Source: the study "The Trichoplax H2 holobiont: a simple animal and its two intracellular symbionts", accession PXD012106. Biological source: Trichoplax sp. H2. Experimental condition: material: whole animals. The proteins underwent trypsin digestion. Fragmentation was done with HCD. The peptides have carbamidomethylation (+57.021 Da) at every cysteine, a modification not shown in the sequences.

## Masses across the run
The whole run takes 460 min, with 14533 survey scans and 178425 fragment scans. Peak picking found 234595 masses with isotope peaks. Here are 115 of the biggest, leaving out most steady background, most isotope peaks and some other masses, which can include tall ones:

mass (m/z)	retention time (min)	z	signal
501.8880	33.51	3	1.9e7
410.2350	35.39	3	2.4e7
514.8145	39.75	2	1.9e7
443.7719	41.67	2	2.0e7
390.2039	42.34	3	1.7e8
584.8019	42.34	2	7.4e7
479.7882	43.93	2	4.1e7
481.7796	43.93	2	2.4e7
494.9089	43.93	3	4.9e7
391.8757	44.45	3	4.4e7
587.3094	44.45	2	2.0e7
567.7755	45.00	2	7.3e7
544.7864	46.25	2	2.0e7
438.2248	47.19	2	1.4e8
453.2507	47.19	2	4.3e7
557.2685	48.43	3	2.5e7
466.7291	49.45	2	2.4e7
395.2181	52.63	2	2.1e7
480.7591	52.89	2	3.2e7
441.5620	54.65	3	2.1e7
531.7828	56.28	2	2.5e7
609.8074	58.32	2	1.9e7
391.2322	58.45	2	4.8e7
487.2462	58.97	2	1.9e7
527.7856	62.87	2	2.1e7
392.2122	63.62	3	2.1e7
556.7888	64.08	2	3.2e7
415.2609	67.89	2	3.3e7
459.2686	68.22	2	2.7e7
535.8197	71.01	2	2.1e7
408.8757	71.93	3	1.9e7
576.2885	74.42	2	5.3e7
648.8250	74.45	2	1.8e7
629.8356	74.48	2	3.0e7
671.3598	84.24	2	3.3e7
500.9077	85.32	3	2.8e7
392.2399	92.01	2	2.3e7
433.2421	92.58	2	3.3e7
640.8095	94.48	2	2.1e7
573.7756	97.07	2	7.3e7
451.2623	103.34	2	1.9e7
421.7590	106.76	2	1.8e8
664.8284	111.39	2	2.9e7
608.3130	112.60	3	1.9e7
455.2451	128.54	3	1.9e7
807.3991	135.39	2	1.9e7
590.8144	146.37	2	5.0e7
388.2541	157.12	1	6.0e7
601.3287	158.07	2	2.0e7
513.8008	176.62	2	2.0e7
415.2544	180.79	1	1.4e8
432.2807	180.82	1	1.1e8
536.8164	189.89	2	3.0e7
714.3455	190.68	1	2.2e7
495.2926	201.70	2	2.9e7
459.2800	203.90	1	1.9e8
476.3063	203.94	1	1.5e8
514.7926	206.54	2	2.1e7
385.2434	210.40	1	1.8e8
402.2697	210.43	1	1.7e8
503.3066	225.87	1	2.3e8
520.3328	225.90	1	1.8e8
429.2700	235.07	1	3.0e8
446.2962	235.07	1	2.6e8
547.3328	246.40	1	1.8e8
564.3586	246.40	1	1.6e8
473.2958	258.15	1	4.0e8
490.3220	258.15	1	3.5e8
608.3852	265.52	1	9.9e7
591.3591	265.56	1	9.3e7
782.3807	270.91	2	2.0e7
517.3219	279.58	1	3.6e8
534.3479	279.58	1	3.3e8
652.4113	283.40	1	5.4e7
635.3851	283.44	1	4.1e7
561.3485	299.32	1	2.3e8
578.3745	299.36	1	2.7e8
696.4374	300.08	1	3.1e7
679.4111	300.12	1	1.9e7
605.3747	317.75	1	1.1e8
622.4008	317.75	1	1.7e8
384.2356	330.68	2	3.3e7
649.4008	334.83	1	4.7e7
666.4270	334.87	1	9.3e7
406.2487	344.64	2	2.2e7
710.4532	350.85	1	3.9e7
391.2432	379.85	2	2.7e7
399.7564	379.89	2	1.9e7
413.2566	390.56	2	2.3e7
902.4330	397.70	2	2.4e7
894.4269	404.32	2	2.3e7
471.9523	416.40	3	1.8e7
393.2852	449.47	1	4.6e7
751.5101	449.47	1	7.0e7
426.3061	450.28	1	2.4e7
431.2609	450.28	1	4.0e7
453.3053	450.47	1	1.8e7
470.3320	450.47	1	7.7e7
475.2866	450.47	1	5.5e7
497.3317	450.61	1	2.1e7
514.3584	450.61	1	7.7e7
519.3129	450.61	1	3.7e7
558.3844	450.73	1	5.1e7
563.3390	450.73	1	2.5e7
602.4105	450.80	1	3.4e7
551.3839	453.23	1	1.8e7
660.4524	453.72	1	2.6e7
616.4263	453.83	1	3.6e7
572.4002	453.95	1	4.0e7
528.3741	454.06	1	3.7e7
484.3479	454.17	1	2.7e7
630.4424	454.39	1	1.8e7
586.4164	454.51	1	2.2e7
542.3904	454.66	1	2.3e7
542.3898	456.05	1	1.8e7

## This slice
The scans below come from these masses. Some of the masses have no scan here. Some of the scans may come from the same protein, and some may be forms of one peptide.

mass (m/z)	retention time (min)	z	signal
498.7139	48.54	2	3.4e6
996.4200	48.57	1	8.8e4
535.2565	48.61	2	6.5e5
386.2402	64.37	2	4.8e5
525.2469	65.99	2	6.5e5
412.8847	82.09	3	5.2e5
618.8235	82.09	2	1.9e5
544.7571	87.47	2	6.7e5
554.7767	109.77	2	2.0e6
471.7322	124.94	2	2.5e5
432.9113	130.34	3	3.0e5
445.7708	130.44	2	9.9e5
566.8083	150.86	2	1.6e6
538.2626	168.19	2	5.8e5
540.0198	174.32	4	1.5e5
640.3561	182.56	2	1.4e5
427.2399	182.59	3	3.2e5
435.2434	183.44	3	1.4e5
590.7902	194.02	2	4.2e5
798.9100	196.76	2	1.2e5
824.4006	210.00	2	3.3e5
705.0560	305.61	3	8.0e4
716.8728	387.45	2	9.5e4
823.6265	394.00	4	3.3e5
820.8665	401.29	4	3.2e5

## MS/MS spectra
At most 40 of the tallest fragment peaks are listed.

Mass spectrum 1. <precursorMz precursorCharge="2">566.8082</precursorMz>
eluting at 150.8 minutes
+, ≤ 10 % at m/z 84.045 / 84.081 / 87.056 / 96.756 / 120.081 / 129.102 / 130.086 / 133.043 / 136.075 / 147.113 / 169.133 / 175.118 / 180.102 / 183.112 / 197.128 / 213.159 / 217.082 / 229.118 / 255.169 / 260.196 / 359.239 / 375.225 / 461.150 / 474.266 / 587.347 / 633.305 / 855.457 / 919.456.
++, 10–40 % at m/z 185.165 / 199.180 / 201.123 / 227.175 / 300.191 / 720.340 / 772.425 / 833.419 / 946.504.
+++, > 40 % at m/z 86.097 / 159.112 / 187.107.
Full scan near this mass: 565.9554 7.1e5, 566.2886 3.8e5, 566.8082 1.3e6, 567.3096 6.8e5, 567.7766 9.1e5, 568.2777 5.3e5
Possible peptides: {"SVILSEEDLK": 0.99}
Ion assignments: immonium E-H2O (84.045) | immonium K-NH3 (84.081) | immonium L/I (86.097) | y1-H2O (129.102) | y1-NH3 (130.086) | y1 (147.113) | a2 (159.112) | internal LS-H2O (183.112) | b2 (187.107) | internal IL-CO (199.180) | internal LS (201.123) | internal SE (217.082) | internal IL (227.175) | internal DL (229.118) | y2 (260.196) | b3 (300.191) | y3 (375.225) | internal SEED (461.150) | y5 (633.305) | y6 (720.340) | y7 (833.419) | y8 (946.504)
Likely co-fragmented peptide: VLM(ox)GQIDLAR (2+), giving y1 (175.118) | b2 (213.159) | y3 (359.239) | y4 (474.266) | y5 (587.347) | y7 (772.425)

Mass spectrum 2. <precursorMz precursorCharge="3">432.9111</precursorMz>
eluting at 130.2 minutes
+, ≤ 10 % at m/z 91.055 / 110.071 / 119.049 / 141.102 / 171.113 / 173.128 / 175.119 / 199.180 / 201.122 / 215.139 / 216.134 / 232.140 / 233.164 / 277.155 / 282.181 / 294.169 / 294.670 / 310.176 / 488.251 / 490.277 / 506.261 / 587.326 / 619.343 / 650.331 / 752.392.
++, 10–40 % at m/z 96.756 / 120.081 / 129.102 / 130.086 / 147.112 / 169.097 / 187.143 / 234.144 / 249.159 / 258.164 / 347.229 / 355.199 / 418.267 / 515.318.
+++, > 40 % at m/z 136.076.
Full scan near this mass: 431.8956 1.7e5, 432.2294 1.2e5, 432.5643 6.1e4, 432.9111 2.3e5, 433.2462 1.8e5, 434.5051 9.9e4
Possible peptides: {"YDKVLYPALSK": 0.99}
Ion assignments: y1-H2O (129.102) | y1-NH3 (130.086) | immonium Y (136.076) | internal PA-CO (141.102) | y1 (147.112) | internal PA (169.097) | y4-NH3++ (201.122) | y2-H2O (216.134) | y2 (234.144) | y5-H2O++ (249.159) | y5++ (258.164) | internal LY (277.155) | internal PAL (282.181) | b5++ (310.176) | y3 (347.229) | y4 (418.267) | b4-H2O (488.251) | b4 (506.261) | y5 (515.318) | b5 (619.343)

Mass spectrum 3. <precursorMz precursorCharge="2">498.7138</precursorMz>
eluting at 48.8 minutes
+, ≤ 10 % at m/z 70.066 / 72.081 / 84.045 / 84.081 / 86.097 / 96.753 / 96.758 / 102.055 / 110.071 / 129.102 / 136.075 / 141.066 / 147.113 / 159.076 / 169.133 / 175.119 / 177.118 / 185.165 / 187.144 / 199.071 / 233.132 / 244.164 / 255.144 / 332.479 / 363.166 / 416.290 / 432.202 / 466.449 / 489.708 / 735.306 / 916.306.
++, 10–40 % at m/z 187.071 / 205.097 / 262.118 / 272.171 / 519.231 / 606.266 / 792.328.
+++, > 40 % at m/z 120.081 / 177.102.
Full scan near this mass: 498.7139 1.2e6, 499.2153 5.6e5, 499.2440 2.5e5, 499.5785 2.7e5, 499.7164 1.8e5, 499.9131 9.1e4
Possible peptides: {"GFGESSCPR": 0.99}
Ion assignments: immonium P (70.066) | immonium E-H2O (84.045) | immonium E (102.055) | immonium F (120.081) | internal GE-CO (159.076) | y1 (175.119) | a2 (177.102) | internal GE (187.071) | b2 (205.097) | y2-NH3 (255.144) | b3 (262.118) | y2 (272.171) | y3 (432.202) | p-H2O++ (489.708) | y4 (519.231) | y5 (606.266) | y6 (735.306) | y7 (792.328)

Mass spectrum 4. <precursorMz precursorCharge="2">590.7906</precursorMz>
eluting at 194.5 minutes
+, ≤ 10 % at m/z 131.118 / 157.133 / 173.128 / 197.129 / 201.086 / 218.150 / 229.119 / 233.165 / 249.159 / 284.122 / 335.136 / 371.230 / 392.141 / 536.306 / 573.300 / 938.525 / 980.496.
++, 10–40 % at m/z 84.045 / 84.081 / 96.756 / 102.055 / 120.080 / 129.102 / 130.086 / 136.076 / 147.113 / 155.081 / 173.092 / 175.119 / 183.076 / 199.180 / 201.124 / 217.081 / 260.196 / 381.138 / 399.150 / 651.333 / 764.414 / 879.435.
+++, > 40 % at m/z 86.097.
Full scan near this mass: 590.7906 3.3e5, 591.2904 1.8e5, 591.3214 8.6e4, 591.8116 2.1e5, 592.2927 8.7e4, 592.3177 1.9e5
Possible peptides: {"EATDLDFELK": 0.99}
Ion assignments: immonium E-H2O (84.045) | immonium K-NH3 (84.081) | immonium L/I (86.097) | a1 (102.055) | immonium F (120.080) | y1-H2O (129.102) | y1-NH3 (130.086) | y1 (147.113) | a2 (173.092) | b2-H2O (183.076) | b2 (201.086) | internal DL-CO (201.124) | internal TD (217.081) | internal DL (229.119) | y2 (260.196) | b3-H2O (284.122) | y3-H2O (371.230) | internal DFE (392.141) | b4-H2O (399.150) | y4 (536.306) | y5 (651.333) | y6 (764.414) | y8 (980.496)

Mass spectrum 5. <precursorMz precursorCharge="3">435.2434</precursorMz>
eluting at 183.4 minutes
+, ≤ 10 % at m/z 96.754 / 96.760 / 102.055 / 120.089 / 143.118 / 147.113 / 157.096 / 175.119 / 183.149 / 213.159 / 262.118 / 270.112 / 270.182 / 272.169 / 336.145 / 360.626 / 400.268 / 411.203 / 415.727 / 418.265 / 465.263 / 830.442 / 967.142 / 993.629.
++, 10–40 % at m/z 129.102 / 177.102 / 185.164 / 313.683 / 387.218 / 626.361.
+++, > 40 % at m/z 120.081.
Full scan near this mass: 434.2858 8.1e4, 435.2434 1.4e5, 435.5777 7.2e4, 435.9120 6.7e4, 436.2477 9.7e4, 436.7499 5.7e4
Possible peptides: {"GGFLVGFPEKPR": 0.99}
Ion assignments: immonium E (102.055) | immonium F (120.081) | internal VG-CO (129.102) | internal VG (157.096) | y1 (175.119) | internal LV-CO (185.164) | internal LV (213.159) | b3 (262.118) | internal LVG (270.182) | y2 (272.169) | y5++ (313.683) | y6++ (387.218) | y3 (400.268) | y7++ (415.727) | y8++ (465.263) | y5 (626.361) | y7 (830.442)

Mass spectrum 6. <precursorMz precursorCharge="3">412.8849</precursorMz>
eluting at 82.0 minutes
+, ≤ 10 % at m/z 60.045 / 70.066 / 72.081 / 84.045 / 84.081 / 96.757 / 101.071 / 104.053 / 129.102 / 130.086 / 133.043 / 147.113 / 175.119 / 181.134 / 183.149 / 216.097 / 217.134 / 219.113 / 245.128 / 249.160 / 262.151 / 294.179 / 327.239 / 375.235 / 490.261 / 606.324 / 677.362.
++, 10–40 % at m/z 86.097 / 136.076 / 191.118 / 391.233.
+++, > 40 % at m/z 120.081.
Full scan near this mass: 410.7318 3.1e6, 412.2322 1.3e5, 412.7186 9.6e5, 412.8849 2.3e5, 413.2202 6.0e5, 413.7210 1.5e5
Possible peptides: {"KVVPYCDISR": 0.99}
Ion assignments: immonium S (60.045) | immonium P (70.066) | immonium V (72.081) | immonium K-NH3 (84.081) | immonium L/I (86.097) | immonium C(cam) (133.043) | immonium Y (136.076) | y1 (175.119) | y2-NH3 (245.128) | y2 (262.151) | b5++ (294.179) | b3 (327.239) | y3 (375.235) | y4 (490.261)

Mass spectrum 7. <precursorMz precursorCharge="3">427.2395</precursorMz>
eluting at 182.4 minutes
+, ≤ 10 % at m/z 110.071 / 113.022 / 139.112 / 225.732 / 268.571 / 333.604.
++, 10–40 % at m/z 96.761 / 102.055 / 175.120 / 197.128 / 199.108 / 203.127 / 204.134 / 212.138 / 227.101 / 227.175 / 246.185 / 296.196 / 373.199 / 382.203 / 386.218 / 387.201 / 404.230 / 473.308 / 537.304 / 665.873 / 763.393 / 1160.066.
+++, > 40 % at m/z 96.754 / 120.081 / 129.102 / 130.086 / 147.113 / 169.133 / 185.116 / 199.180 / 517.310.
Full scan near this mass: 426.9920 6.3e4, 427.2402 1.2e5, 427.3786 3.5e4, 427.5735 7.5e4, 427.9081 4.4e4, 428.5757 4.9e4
Possible peptides: {"KFQLPEGFSVK": 0.99}
Ion assignments: immonium E (102.055) | immonium F (120.081) | y1-H2O (129.102) | y1-NH3 (130.086) | y1 (147.113) | y2 (246.185) | y7-H2O++ (373.199) | y7++ (382.203) | b3-H2O (386.218) | b3-NH3 (387.201) | b3 (404.230) | b4 (517.310) | y5 (537.304) | y7 (763.393)

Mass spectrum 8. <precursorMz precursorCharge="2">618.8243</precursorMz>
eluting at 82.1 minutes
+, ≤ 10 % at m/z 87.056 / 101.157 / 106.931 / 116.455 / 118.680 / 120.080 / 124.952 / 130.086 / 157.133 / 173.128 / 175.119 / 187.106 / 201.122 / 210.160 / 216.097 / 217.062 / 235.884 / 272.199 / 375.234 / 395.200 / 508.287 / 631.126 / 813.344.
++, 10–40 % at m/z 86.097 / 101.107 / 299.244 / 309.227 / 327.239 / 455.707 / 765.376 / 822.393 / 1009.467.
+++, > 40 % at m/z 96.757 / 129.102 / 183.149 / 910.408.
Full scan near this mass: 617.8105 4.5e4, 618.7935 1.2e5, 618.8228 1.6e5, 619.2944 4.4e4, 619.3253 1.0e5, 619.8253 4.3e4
Same neutral mass as scan 6, in a different charge state and at about the same time. The peaks in common include that scan's b3, y1 and y3.
Possible peptides: {"KVVPYCDISR": 0.99}
Ion assignments: immonium L/I (86.097) | a1 (101.107) | internal IS-CO (173.128) | y1 (175.119) | internal IS (201.122) | b2-H2O (210.160) | a3 (299.244) | b3-H2O (309.227) | b3 (327.239) | y3 (375.234) | y7++ (455.707) | y6 (813.344) | y7 (910.408) | y8 (1009.467)

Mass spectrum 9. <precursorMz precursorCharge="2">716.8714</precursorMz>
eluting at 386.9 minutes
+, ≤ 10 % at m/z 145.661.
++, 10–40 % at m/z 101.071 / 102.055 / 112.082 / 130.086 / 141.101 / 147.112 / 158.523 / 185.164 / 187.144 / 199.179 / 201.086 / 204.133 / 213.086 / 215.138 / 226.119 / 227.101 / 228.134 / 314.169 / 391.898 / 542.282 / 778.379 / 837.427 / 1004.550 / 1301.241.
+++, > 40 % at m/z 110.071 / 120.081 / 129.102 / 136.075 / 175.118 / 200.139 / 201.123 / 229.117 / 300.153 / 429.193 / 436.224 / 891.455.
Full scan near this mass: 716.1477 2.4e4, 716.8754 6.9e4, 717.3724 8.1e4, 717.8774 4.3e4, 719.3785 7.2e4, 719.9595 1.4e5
Possible peptides: {"DLAELLNIDFNR": 0.90}
Ion assignments: immonium E (102.055) | immonium F (120.081) | y1 (175.118) | internal LN-CO (200.139) | internal AE (201.086) | a2 (201.123) | internal LN (228.134) | b2 (229.117) | b3 (300.153) | internal LAE (314.169) | b4 (429.193) | y3 (436.224) | b5 (542.282) | y6 (778.379) | y7 (891.455) | y8 (1004.550)

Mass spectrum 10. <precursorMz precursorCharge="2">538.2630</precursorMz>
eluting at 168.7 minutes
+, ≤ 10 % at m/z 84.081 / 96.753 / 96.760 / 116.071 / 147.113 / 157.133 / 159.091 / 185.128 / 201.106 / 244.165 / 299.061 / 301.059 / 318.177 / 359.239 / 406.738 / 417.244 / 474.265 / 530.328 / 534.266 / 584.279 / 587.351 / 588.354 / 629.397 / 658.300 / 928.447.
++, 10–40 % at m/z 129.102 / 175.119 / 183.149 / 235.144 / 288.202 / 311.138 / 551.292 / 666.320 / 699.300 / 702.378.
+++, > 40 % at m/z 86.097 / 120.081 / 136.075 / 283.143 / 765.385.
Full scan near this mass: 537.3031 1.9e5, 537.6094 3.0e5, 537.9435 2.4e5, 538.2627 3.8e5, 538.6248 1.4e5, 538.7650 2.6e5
Possible peptides: {"FYVDQFTR": 0.99}
Ion assignments: immonium F (120.081) | immonium Y (136.075) | y1 (175.119) | a2 (283.143) | b2 (311.138) | y4-NH3 (534.266) | y4 (551.292) | y5 (666.320) | y6 (765.385) | y7 (928.447)
Likely co-fragmented peptide: SREPNDPIDIDLAR (3+), giving y3 (359.239) | y4 (474.265) | b5 (584.279) | y5 (587.351) | b6 (699.300) | y6 (702.378)

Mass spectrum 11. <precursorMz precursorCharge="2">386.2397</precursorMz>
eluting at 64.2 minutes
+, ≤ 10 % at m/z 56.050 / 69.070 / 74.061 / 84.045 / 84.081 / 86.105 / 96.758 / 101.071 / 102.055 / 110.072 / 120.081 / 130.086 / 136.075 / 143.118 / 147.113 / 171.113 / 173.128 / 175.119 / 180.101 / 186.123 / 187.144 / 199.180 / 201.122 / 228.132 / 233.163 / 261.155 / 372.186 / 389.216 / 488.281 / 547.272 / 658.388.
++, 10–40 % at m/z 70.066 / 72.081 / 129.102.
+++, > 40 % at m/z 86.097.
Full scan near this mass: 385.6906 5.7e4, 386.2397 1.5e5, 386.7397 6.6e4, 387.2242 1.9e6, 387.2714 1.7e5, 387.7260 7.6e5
Possible peptides: {"IGLVQNK": 0.99}
Ion assignments: immonium V (72.081) | immonium Q-NH3 (84.045) | immonium K-NH3 (84.081) | immonium L/I (86.097) | immonium Q (101.071) | y1-H2O (129.102) | y1-NH3 (130.086) | a2 (143.118) | y1 (147.113) | b2 (171.113) | internal VQ (228.132) | y2 (261.155) | y3-NH3 (372.186) | y3 (389.216) | y4 (488.281) | y6 (658.388)

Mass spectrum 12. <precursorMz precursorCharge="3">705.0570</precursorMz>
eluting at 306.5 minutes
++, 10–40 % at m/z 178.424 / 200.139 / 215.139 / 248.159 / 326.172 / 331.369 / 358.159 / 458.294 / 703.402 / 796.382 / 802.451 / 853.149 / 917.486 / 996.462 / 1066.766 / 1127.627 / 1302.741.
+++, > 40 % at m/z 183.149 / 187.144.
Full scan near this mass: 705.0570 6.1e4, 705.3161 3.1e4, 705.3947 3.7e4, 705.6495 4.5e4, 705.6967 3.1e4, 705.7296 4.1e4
Possible peptides: {"AVAGVNTPYIPIDVSASPLTK": 0.90}
Ion assignments: y2 (248.159) | y4 (458.294) | y7 (703.402) | y8 (802.451) | y9 (917.486) | y11 (1127.627)

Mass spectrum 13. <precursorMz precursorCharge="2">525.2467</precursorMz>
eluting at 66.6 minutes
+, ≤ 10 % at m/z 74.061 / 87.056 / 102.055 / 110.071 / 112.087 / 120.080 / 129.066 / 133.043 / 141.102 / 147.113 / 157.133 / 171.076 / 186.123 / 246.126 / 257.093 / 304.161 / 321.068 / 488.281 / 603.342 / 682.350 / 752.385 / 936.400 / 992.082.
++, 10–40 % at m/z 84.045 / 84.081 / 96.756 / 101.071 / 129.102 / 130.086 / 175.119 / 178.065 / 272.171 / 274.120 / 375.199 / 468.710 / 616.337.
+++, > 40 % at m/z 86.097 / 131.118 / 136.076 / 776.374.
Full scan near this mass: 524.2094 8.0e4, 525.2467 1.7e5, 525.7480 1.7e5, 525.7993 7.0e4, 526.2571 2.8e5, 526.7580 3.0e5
Possible peptides: {"LCCQLAER": 0.99}
Ion assignments: immonium E-H2O (84.045) | immonium L/I (86.097) | immonium Q (101.071) | immonium E (102.055) | immonium R-NH3 (112.087) | immonium C(cam) (133.043) | y1 (175.119) | a2 (246.126) | b2 (274.120) | y2 (304.161) | internal CC (321.068) | y3 (375.199) | y7++ (468.710) | y4 (488.281) | y5 (616.337) | y6 (776.374) | y7 (936.400)

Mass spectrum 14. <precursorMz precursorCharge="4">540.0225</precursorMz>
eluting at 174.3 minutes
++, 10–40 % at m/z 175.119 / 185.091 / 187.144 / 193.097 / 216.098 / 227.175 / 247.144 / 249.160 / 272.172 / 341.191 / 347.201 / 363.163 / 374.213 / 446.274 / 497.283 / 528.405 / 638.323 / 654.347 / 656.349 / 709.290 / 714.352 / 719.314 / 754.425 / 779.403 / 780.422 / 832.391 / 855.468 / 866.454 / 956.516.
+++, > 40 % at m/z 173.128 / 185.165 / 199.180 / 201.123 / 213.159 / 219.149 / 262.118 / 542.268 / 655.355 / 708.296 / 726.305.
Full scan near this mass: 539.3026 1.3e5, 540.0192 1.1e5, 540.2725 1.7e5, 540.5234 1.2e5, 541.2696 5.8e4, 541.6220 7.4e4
Possible peptides: {"DSLHGDTIFNTTTVISNHGK": 0.90}
Ion assignments: y3 (341.191) | internal FNT (363.163) | y5 (542.268) | y6-NH3 (638.323) | y6 (655.355) | b7-H2O (708.296) | b7 (726.305) | y7 (754.425) | y8 (855.468) | y9 (956.516)

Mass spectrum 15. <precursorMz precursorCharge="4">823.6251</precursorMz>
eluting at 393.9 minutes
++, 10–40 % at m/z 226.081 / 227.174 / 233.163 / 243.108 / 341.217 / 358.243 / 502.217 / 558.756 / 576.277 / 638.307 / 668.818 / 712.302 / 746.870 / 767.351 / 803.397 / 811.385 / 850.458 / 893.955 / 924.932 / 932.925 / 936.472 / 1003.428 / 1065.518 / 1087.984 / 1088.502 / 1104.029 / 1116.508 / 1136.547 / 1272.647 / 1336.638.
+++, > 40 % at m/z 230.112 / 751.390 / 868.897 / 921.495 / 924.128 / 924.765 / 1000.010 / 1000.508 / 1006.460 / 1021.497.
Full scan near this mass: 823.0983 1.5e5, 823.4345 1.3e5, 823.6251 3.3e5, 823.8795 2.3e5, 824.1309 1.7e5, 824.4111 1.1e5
Possible peptides: {"NPHTFDYQLYFQDEGVAEAEFEKDIER as its M+1 isotope": 0.90}
Ion assignments: b8++ (502.217) | b9++ (558.756) | y11++ (668.818) | b6 (712.302) | y13++ (746.870) | y14++ (811.385) | y15++ (868.897) | y16++ (932.925) | y7 (936.472) | b8 (1003.428) | y17++ (1006.460) | y8 (1065.518) | y18++ (1087.984) | b9 (1116.508) | y9 (1136.547) | y11 (1336.638)

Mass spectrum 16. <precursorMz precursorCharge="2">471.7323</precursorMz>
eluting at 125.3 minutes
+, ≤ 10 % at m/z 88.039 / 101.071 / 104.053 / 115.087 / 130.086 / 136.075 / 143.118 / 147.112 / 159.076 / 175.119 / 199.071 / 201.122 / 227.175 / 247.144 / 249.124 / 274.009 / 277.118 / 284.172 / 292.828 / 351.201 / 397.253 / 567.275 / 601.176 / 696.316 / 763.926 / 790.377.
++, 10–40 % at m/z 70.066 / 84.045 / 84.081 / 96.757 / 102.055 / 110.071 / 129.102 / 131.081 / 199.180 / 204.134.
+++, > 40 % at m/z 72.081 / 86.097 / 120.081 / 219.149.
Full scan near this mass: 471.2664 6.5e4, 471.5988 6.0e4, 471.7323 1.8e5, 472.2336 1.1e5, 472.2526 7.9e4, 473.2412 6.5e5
Possible peptides: {"VFETDFGK": 0.99}
Ion assignments: immonium V (72.081) | immonium E-H2O (84.045) | immonium K-NH3 (84.081) | immonium D (88.039) | immonium E (102.055) | immonium F (120.081) | y1-H2O (129.102) | y1-NH3 (130.086) | y1 (147.112) | y2 (204.134) | a2 (219.149) | b2 (247.144) | internal FE-CO (249.124) | internal FE (277.118) | y3 (351.201) | y5 (567.275) | y6 (696.316)

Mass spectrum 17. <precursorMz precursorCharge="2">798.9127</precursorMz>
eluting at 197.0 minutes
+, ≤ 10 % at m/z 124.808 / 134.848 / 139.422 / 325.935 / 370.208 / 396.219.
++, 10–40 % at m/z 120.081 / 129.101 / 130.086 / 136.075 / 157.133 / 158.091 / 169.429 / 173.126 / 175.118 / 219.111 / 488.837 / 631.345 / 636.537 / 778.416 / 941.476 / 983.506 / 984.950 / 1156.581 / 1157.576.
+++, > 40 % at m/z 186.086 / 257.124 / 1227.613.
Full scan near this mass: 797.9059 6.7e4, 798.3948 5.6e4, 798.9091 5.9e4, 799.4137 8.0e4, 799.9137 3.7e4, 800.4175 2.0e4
Possible peptides: {"NAAIANTYFTAGINR": 0.99}
Ion assignments: immonium F (120.081) | immonium Y (136.075) | a2 (158.091) | y1 (175.118) | b2 (186.086) | b3 (257.124) | b4 (370.208) | y6 (631.345) | y7 (778.416) | y8 (941.476) | y10 (1156.581) | y10 iso1 (1157.576) | y11 (1227.613)

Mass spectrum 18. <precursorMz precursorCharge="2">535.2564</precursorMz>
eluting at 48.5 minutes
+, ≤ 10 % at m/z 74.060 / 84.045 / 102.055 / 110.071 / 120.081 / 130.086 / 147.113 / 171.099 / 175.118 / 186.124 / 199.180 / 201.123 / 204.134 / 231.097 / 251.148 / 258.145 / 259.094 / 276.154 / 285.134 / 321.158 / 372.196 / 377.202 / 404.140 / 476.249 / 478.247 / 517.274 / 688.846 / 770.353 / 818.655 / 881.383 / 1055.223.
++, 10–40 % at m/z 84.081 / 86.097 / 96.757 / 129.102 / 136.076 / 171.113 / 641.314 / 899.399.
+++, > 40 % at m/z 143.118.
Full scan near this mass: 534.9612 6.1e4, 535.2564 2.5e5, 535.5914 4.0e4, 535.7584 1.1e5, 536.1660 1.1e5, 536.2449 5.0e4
Possible peptides: {"AVEEYTTEK": 0.99}
Ion assignments: immonium T (74.060) | immonium E-H2O (84.045) | immonium K-NH3 (84.081) | immonium E (102.055) | y1-H2O (129.102) | y1-NH3 (130.086) | immonium Y (136.076) | a2 (143.118) | y1 (147.113) | b2 (171.113) | internal TE (231.097) | y2-H2O (258.145) | y2 (276.154) | y5++ (321.158) | y3 (377.202) | y4 (478.247) | y5 (641.314) | y6 (770.353) | y7-H2O (881.383) | y7 (899.399)

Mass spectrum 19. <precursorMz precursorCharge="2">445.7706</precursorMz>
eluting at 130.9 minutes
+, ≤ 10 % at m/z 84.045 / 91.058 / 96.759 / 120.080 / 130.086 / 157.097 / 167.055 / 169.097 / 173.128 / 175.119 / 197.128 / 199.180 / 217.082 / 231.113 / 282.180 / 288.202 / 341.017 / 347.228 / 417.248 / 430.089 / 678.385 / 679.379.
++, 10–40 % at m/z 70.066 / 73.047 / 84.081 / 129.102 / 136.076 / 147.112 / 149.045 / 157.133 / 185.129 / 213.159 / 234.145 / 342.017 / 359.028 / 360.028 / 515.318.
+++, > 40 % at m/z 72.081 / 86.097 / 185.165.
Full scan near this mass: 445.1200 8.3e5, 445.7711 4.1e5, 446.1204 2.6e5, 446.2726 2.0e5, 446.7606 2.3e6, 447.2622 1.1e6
Against scan 2, this peptide measures about 406.18 Da lighter. Recurring here: that scan's y1, y2, y3 and y5. Shifted by that mass: scan 2's b5 to 213.159 (b2 here).
Possible peptides: {"VLYPALSK": 0.99}
Ion assignments: immonium P (70.066) | immonium V (72.081) | immonium K-NH3 (84.081) | immonium L/I (86.097) | y1-H2O (129.102) | y1-NH3 (130.086) | immonium Y (136.076) | y1 (147.112) | internal AL-CO (157.133) | internal PA (169.097) | internal AL (185.129) | a2 (185.165) | b2 (213.159) | y2 (234.145) | internal PAL (282.180) | y3 (347.228) | y5 (515.318) | y6 (678.385)

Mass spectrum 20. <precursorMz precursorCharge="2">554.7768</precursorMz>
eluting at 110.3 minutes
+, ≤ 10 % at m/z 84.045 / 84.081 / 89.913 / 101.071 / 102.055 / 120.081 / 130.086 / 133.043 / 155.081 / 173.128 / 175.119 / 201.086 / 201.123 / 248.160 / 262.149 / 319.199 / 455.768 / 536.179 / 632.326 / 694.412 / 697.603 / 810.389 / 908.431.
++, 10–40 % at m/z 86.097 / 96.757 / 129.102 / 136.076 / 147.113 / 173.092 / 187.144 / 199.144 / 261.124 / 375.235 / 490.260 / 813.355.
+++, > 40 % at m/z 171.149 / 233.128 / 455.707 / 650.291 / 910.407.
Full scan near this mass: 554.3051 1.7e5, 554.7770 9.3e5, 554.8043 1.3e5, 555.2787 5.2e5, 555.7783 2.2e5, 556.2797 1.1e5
Against scan 6, the neutral mass is about 128.09 Da lighter. Shared peaks include that scan's y1, y2, y3 and y4. Moved by the same mass: that scan's b3 to 199.144 (b2 here).
Possible peptides: {"VVPYCDISR": 0.99}
Ion assignments: immonium L/I (86.097) | immonium C(cam) (133.043) | immonium Y (136.076) | a2 (171.149) | internal IS-CO (173.128) | y1 (175.119) | b2 (199.144) | internal IS (201.123) | internal PY-CO (233.128) | internal PY (261.124) | y2 (262.149) | y3 (375.235) | y7++ (455.707) | y4 (490.260) | internal PYCD (536.179) | y5 (650.291) | y6 (813.355) | y7 (910.407)

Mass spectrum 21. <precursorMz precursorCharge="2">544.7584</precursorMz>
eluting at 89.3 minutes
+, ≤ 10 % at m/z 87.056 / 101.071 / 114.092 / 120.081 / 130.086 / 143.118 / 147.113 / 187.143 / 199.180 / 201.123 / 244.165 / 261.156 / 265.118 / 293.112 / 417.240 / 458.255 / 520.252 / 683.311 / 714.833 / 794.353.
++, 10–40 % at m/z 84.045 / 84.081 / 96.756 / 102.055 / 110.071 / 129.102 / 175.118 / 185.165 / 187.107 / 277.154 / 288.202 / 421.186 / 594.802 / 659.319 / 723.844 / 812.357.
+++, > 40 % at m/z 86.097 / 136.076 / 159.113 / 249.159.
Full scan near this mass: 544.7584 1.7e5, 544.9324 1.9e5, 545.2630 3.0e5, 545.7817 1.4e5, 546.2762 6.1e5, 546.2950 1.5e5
Possible peptides: {"LYEYVCNK": 0.99}
Ion assignments: immonium E-H2O (84.045) | immonium K-NH3 (84.081) | immonium L/I (86.097) | immonium N (87.056) | immonium E (102.055) | y1-H2O (129.102) | y1-NH3 (130.086) | immonium Y (136.076) | y1 (147.113) | a2 (249.159) | y2 (261.156) | internal YE-CO (265.118) | b2 (277.154) | internal YE (293.112) | y3 (421.186) | y4 (520.252) | y5 (683.311) | y6-H2O (794.353) | y6 (812.357)

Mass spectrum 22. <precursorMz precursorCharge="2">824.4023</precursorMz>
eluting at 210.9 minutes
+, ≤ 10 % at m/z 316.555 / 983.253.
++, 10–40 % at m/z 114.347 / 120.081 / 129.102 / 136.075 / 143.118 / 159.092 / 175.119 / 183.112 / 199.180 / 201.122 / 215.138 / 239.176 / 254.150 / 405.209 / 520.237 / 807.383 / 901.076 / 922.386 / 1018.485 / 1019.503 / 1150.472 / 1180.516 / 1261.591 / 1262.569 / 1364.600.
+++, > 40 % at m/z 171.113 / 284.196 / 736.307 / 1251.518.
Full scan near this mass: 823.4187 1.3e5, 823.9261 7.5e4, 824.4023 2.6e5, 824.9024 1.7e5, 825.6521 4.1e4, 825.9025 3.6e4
Possible peptides: {"VALLTNNWTDDTER": 0.99}
Ion assignments: a2 (143.118) | immonium W (159.092) | b2 (171.113) | y1 (175.119) | internal LT (215.138) | b3 (284.196) | y3 (405.209) | y4 (520.237) | y6 (736.307) | y7 (922.386) | y9 (1150.472) | y10 (1251.518) | y11 (1364.600)

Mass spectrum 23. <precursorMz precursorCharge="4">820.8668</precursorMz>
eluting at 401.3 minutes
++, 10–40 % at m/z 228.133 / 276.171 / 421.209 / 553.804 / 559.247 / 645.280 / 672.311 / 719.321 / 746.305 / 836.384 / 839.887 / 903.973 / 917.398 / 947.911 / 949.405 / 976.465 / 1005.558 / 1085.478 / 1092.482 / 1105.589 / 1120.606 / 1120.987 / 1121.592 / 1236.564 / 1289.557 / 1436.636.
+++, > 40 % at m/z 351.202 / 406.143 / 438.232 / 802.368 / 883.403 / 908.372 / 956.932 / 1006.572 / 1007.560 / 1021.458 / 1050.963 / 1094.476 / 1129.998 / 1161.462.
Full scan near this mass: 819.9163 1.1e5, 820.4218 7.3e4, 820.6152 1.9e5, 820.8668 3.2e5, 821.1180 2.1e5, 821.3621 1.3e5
Possible peptides: {"KYEWEN(deam)GLASGMFSELFKEDDSNYSFGK as its M+1 isotope": 0.90}
Ion assignments: internal FK (276.171) | y3 (351.202) | b3 (421.209) | y4 (438.232) | y11++ (645.280) | y7 (802.368) | y14++ (839.887) | y15++ (883.403) | b7 (908.372) | y8 (917.398) | y16-H2O++ (947.911) | y16++ (956.932) | b8 (1021.458) | y18++ (1050.963) | y19-H2O++ (1085.478) | b9 (1092.482) | y19++ (1094.476) | y20-H2O++ (1120.987) | y20++ (1129.998) | y10 (1161.462) | b11 (1236.564) | y11 (1289.557) | y12 (1436.636)

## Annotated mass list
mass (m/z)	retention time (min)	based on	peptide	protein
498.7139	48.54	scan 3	GFGESSCPR	AB hydrolase-1 domain-containing protein (B3S705)
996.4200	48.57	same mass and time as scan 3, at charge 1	GFGESSCPR	AB hydrolase-1 domain-containing protein (B3S705)
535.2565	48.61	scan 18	AVEEYTTEK	AB hydrolase-1 domain-containing protein (B3S705)
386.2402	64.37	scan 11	IGLVQNK	Beta-ureidopropionase (B3RYX4)
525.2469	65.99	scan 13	LCCQLAER	Beta-ureidopropionase (B3RYX4)
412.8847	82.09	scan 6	KVVPYCDISR	AB hydrolase-1 domain-containing protein (B3S705)
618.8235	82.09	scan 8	KVVPYCDISR	AB hydrolase-1 domain-containing protein (B3S705)
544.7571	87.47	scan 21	LYEYVCNK	AB hydrolase-1 domain-containing protein (B3S705)
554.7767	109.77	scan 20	VVPYCDISR	AB hydrolase-1 domain-containing protein (B3S705)
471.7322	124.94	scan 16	VFETDFGK	Beta-ureidopropionase (B3RYX4)
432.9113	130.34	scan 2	YDKVLYPALSK	AB hydrolase-1 domain-containing protein (B3S705)
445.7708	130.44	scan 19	VLYPALSK	AB hydrolase-1 domain-containing protein (B3S705)
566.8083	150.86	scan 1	SVILSEEDLK	AB hydrolase-1 domain-containing protein (B3S705)
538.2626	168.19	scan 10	FYVDQFTR	AB hydrolase-1 domain-containing protein (B3S705)
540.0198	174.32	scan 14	DSLHGDTIFNTTTVISNHGK	Beta-ureidopropionase (B3RYX4)
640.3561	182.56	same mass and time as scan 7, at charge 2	KFQLPEGFSVK	AB hydrolase-1 domain-containing protein (B3S705)
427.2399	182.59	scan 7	KFQLPEGFSVK	AB hydrolase-1 domain-containing protein (B3S705)
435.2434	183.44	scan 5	GGFLVGFPEKPR	AB hydrolase-1 domain-containing protein (B3S705)
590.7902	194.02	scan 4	EATDLDFELK	Beta-ureidopropionase (B3RYX4)
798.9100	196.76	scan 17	NAAIANTYFTAGINR	Beta-ureidopropionase (B3RYX4)
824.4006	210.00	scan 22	VALLTNNWTDDTER	AB hydrolase-1 domain-containing protein (B3S705)
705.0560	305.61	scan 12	AVAGVNTPYIPIDVSASPLTK	AB hydrolase-1 domain-containing protein (B3S705)
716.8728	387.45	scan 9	DLAELLNIDFNR	AB hydrolase-1 domain-containing protein (B3S705)
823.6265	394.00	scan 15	NPHTFDYQLYFQDEGVAEAEFEKDIER as its M+1 isotope	AB hydrolase-1 domain-containing protein (B3S705)
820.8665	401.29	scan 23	KYEWEN(deam)GLASGMFSELFKEDDSNYSFGK as its M+1 isotope	AB hydrolase-1 domain-containing protein (B3S705)

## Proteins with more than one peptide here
- Scans 1, 2, 3, 5, 6, 7, 8, 9, 10, 12, 15, 18, 19, 20, 21, 22 and 23: 16 peptides of AB hydrolase-1 domain-containing protein (TRIADDRAFT_64238, B3S705, Trichoplax adhaerens). These scans cover residues 28-55, 82-92, 122-135, 168-175, 215-236, 295-312, 354-374, 378-404, 434-445, 447-464 and 500-510 of its 559 residues.
- Scans 4, 11, 13, 14, 16 and 17: 6 peptides of Beta-ureidopropionase (TRIADDRAFT_26813, B3RYX4, Trichoplax adhaerens). These scans cover residues 45-54, 73-79, 149-156, 169-188, 219-226 and 273-287 of its 383 residues.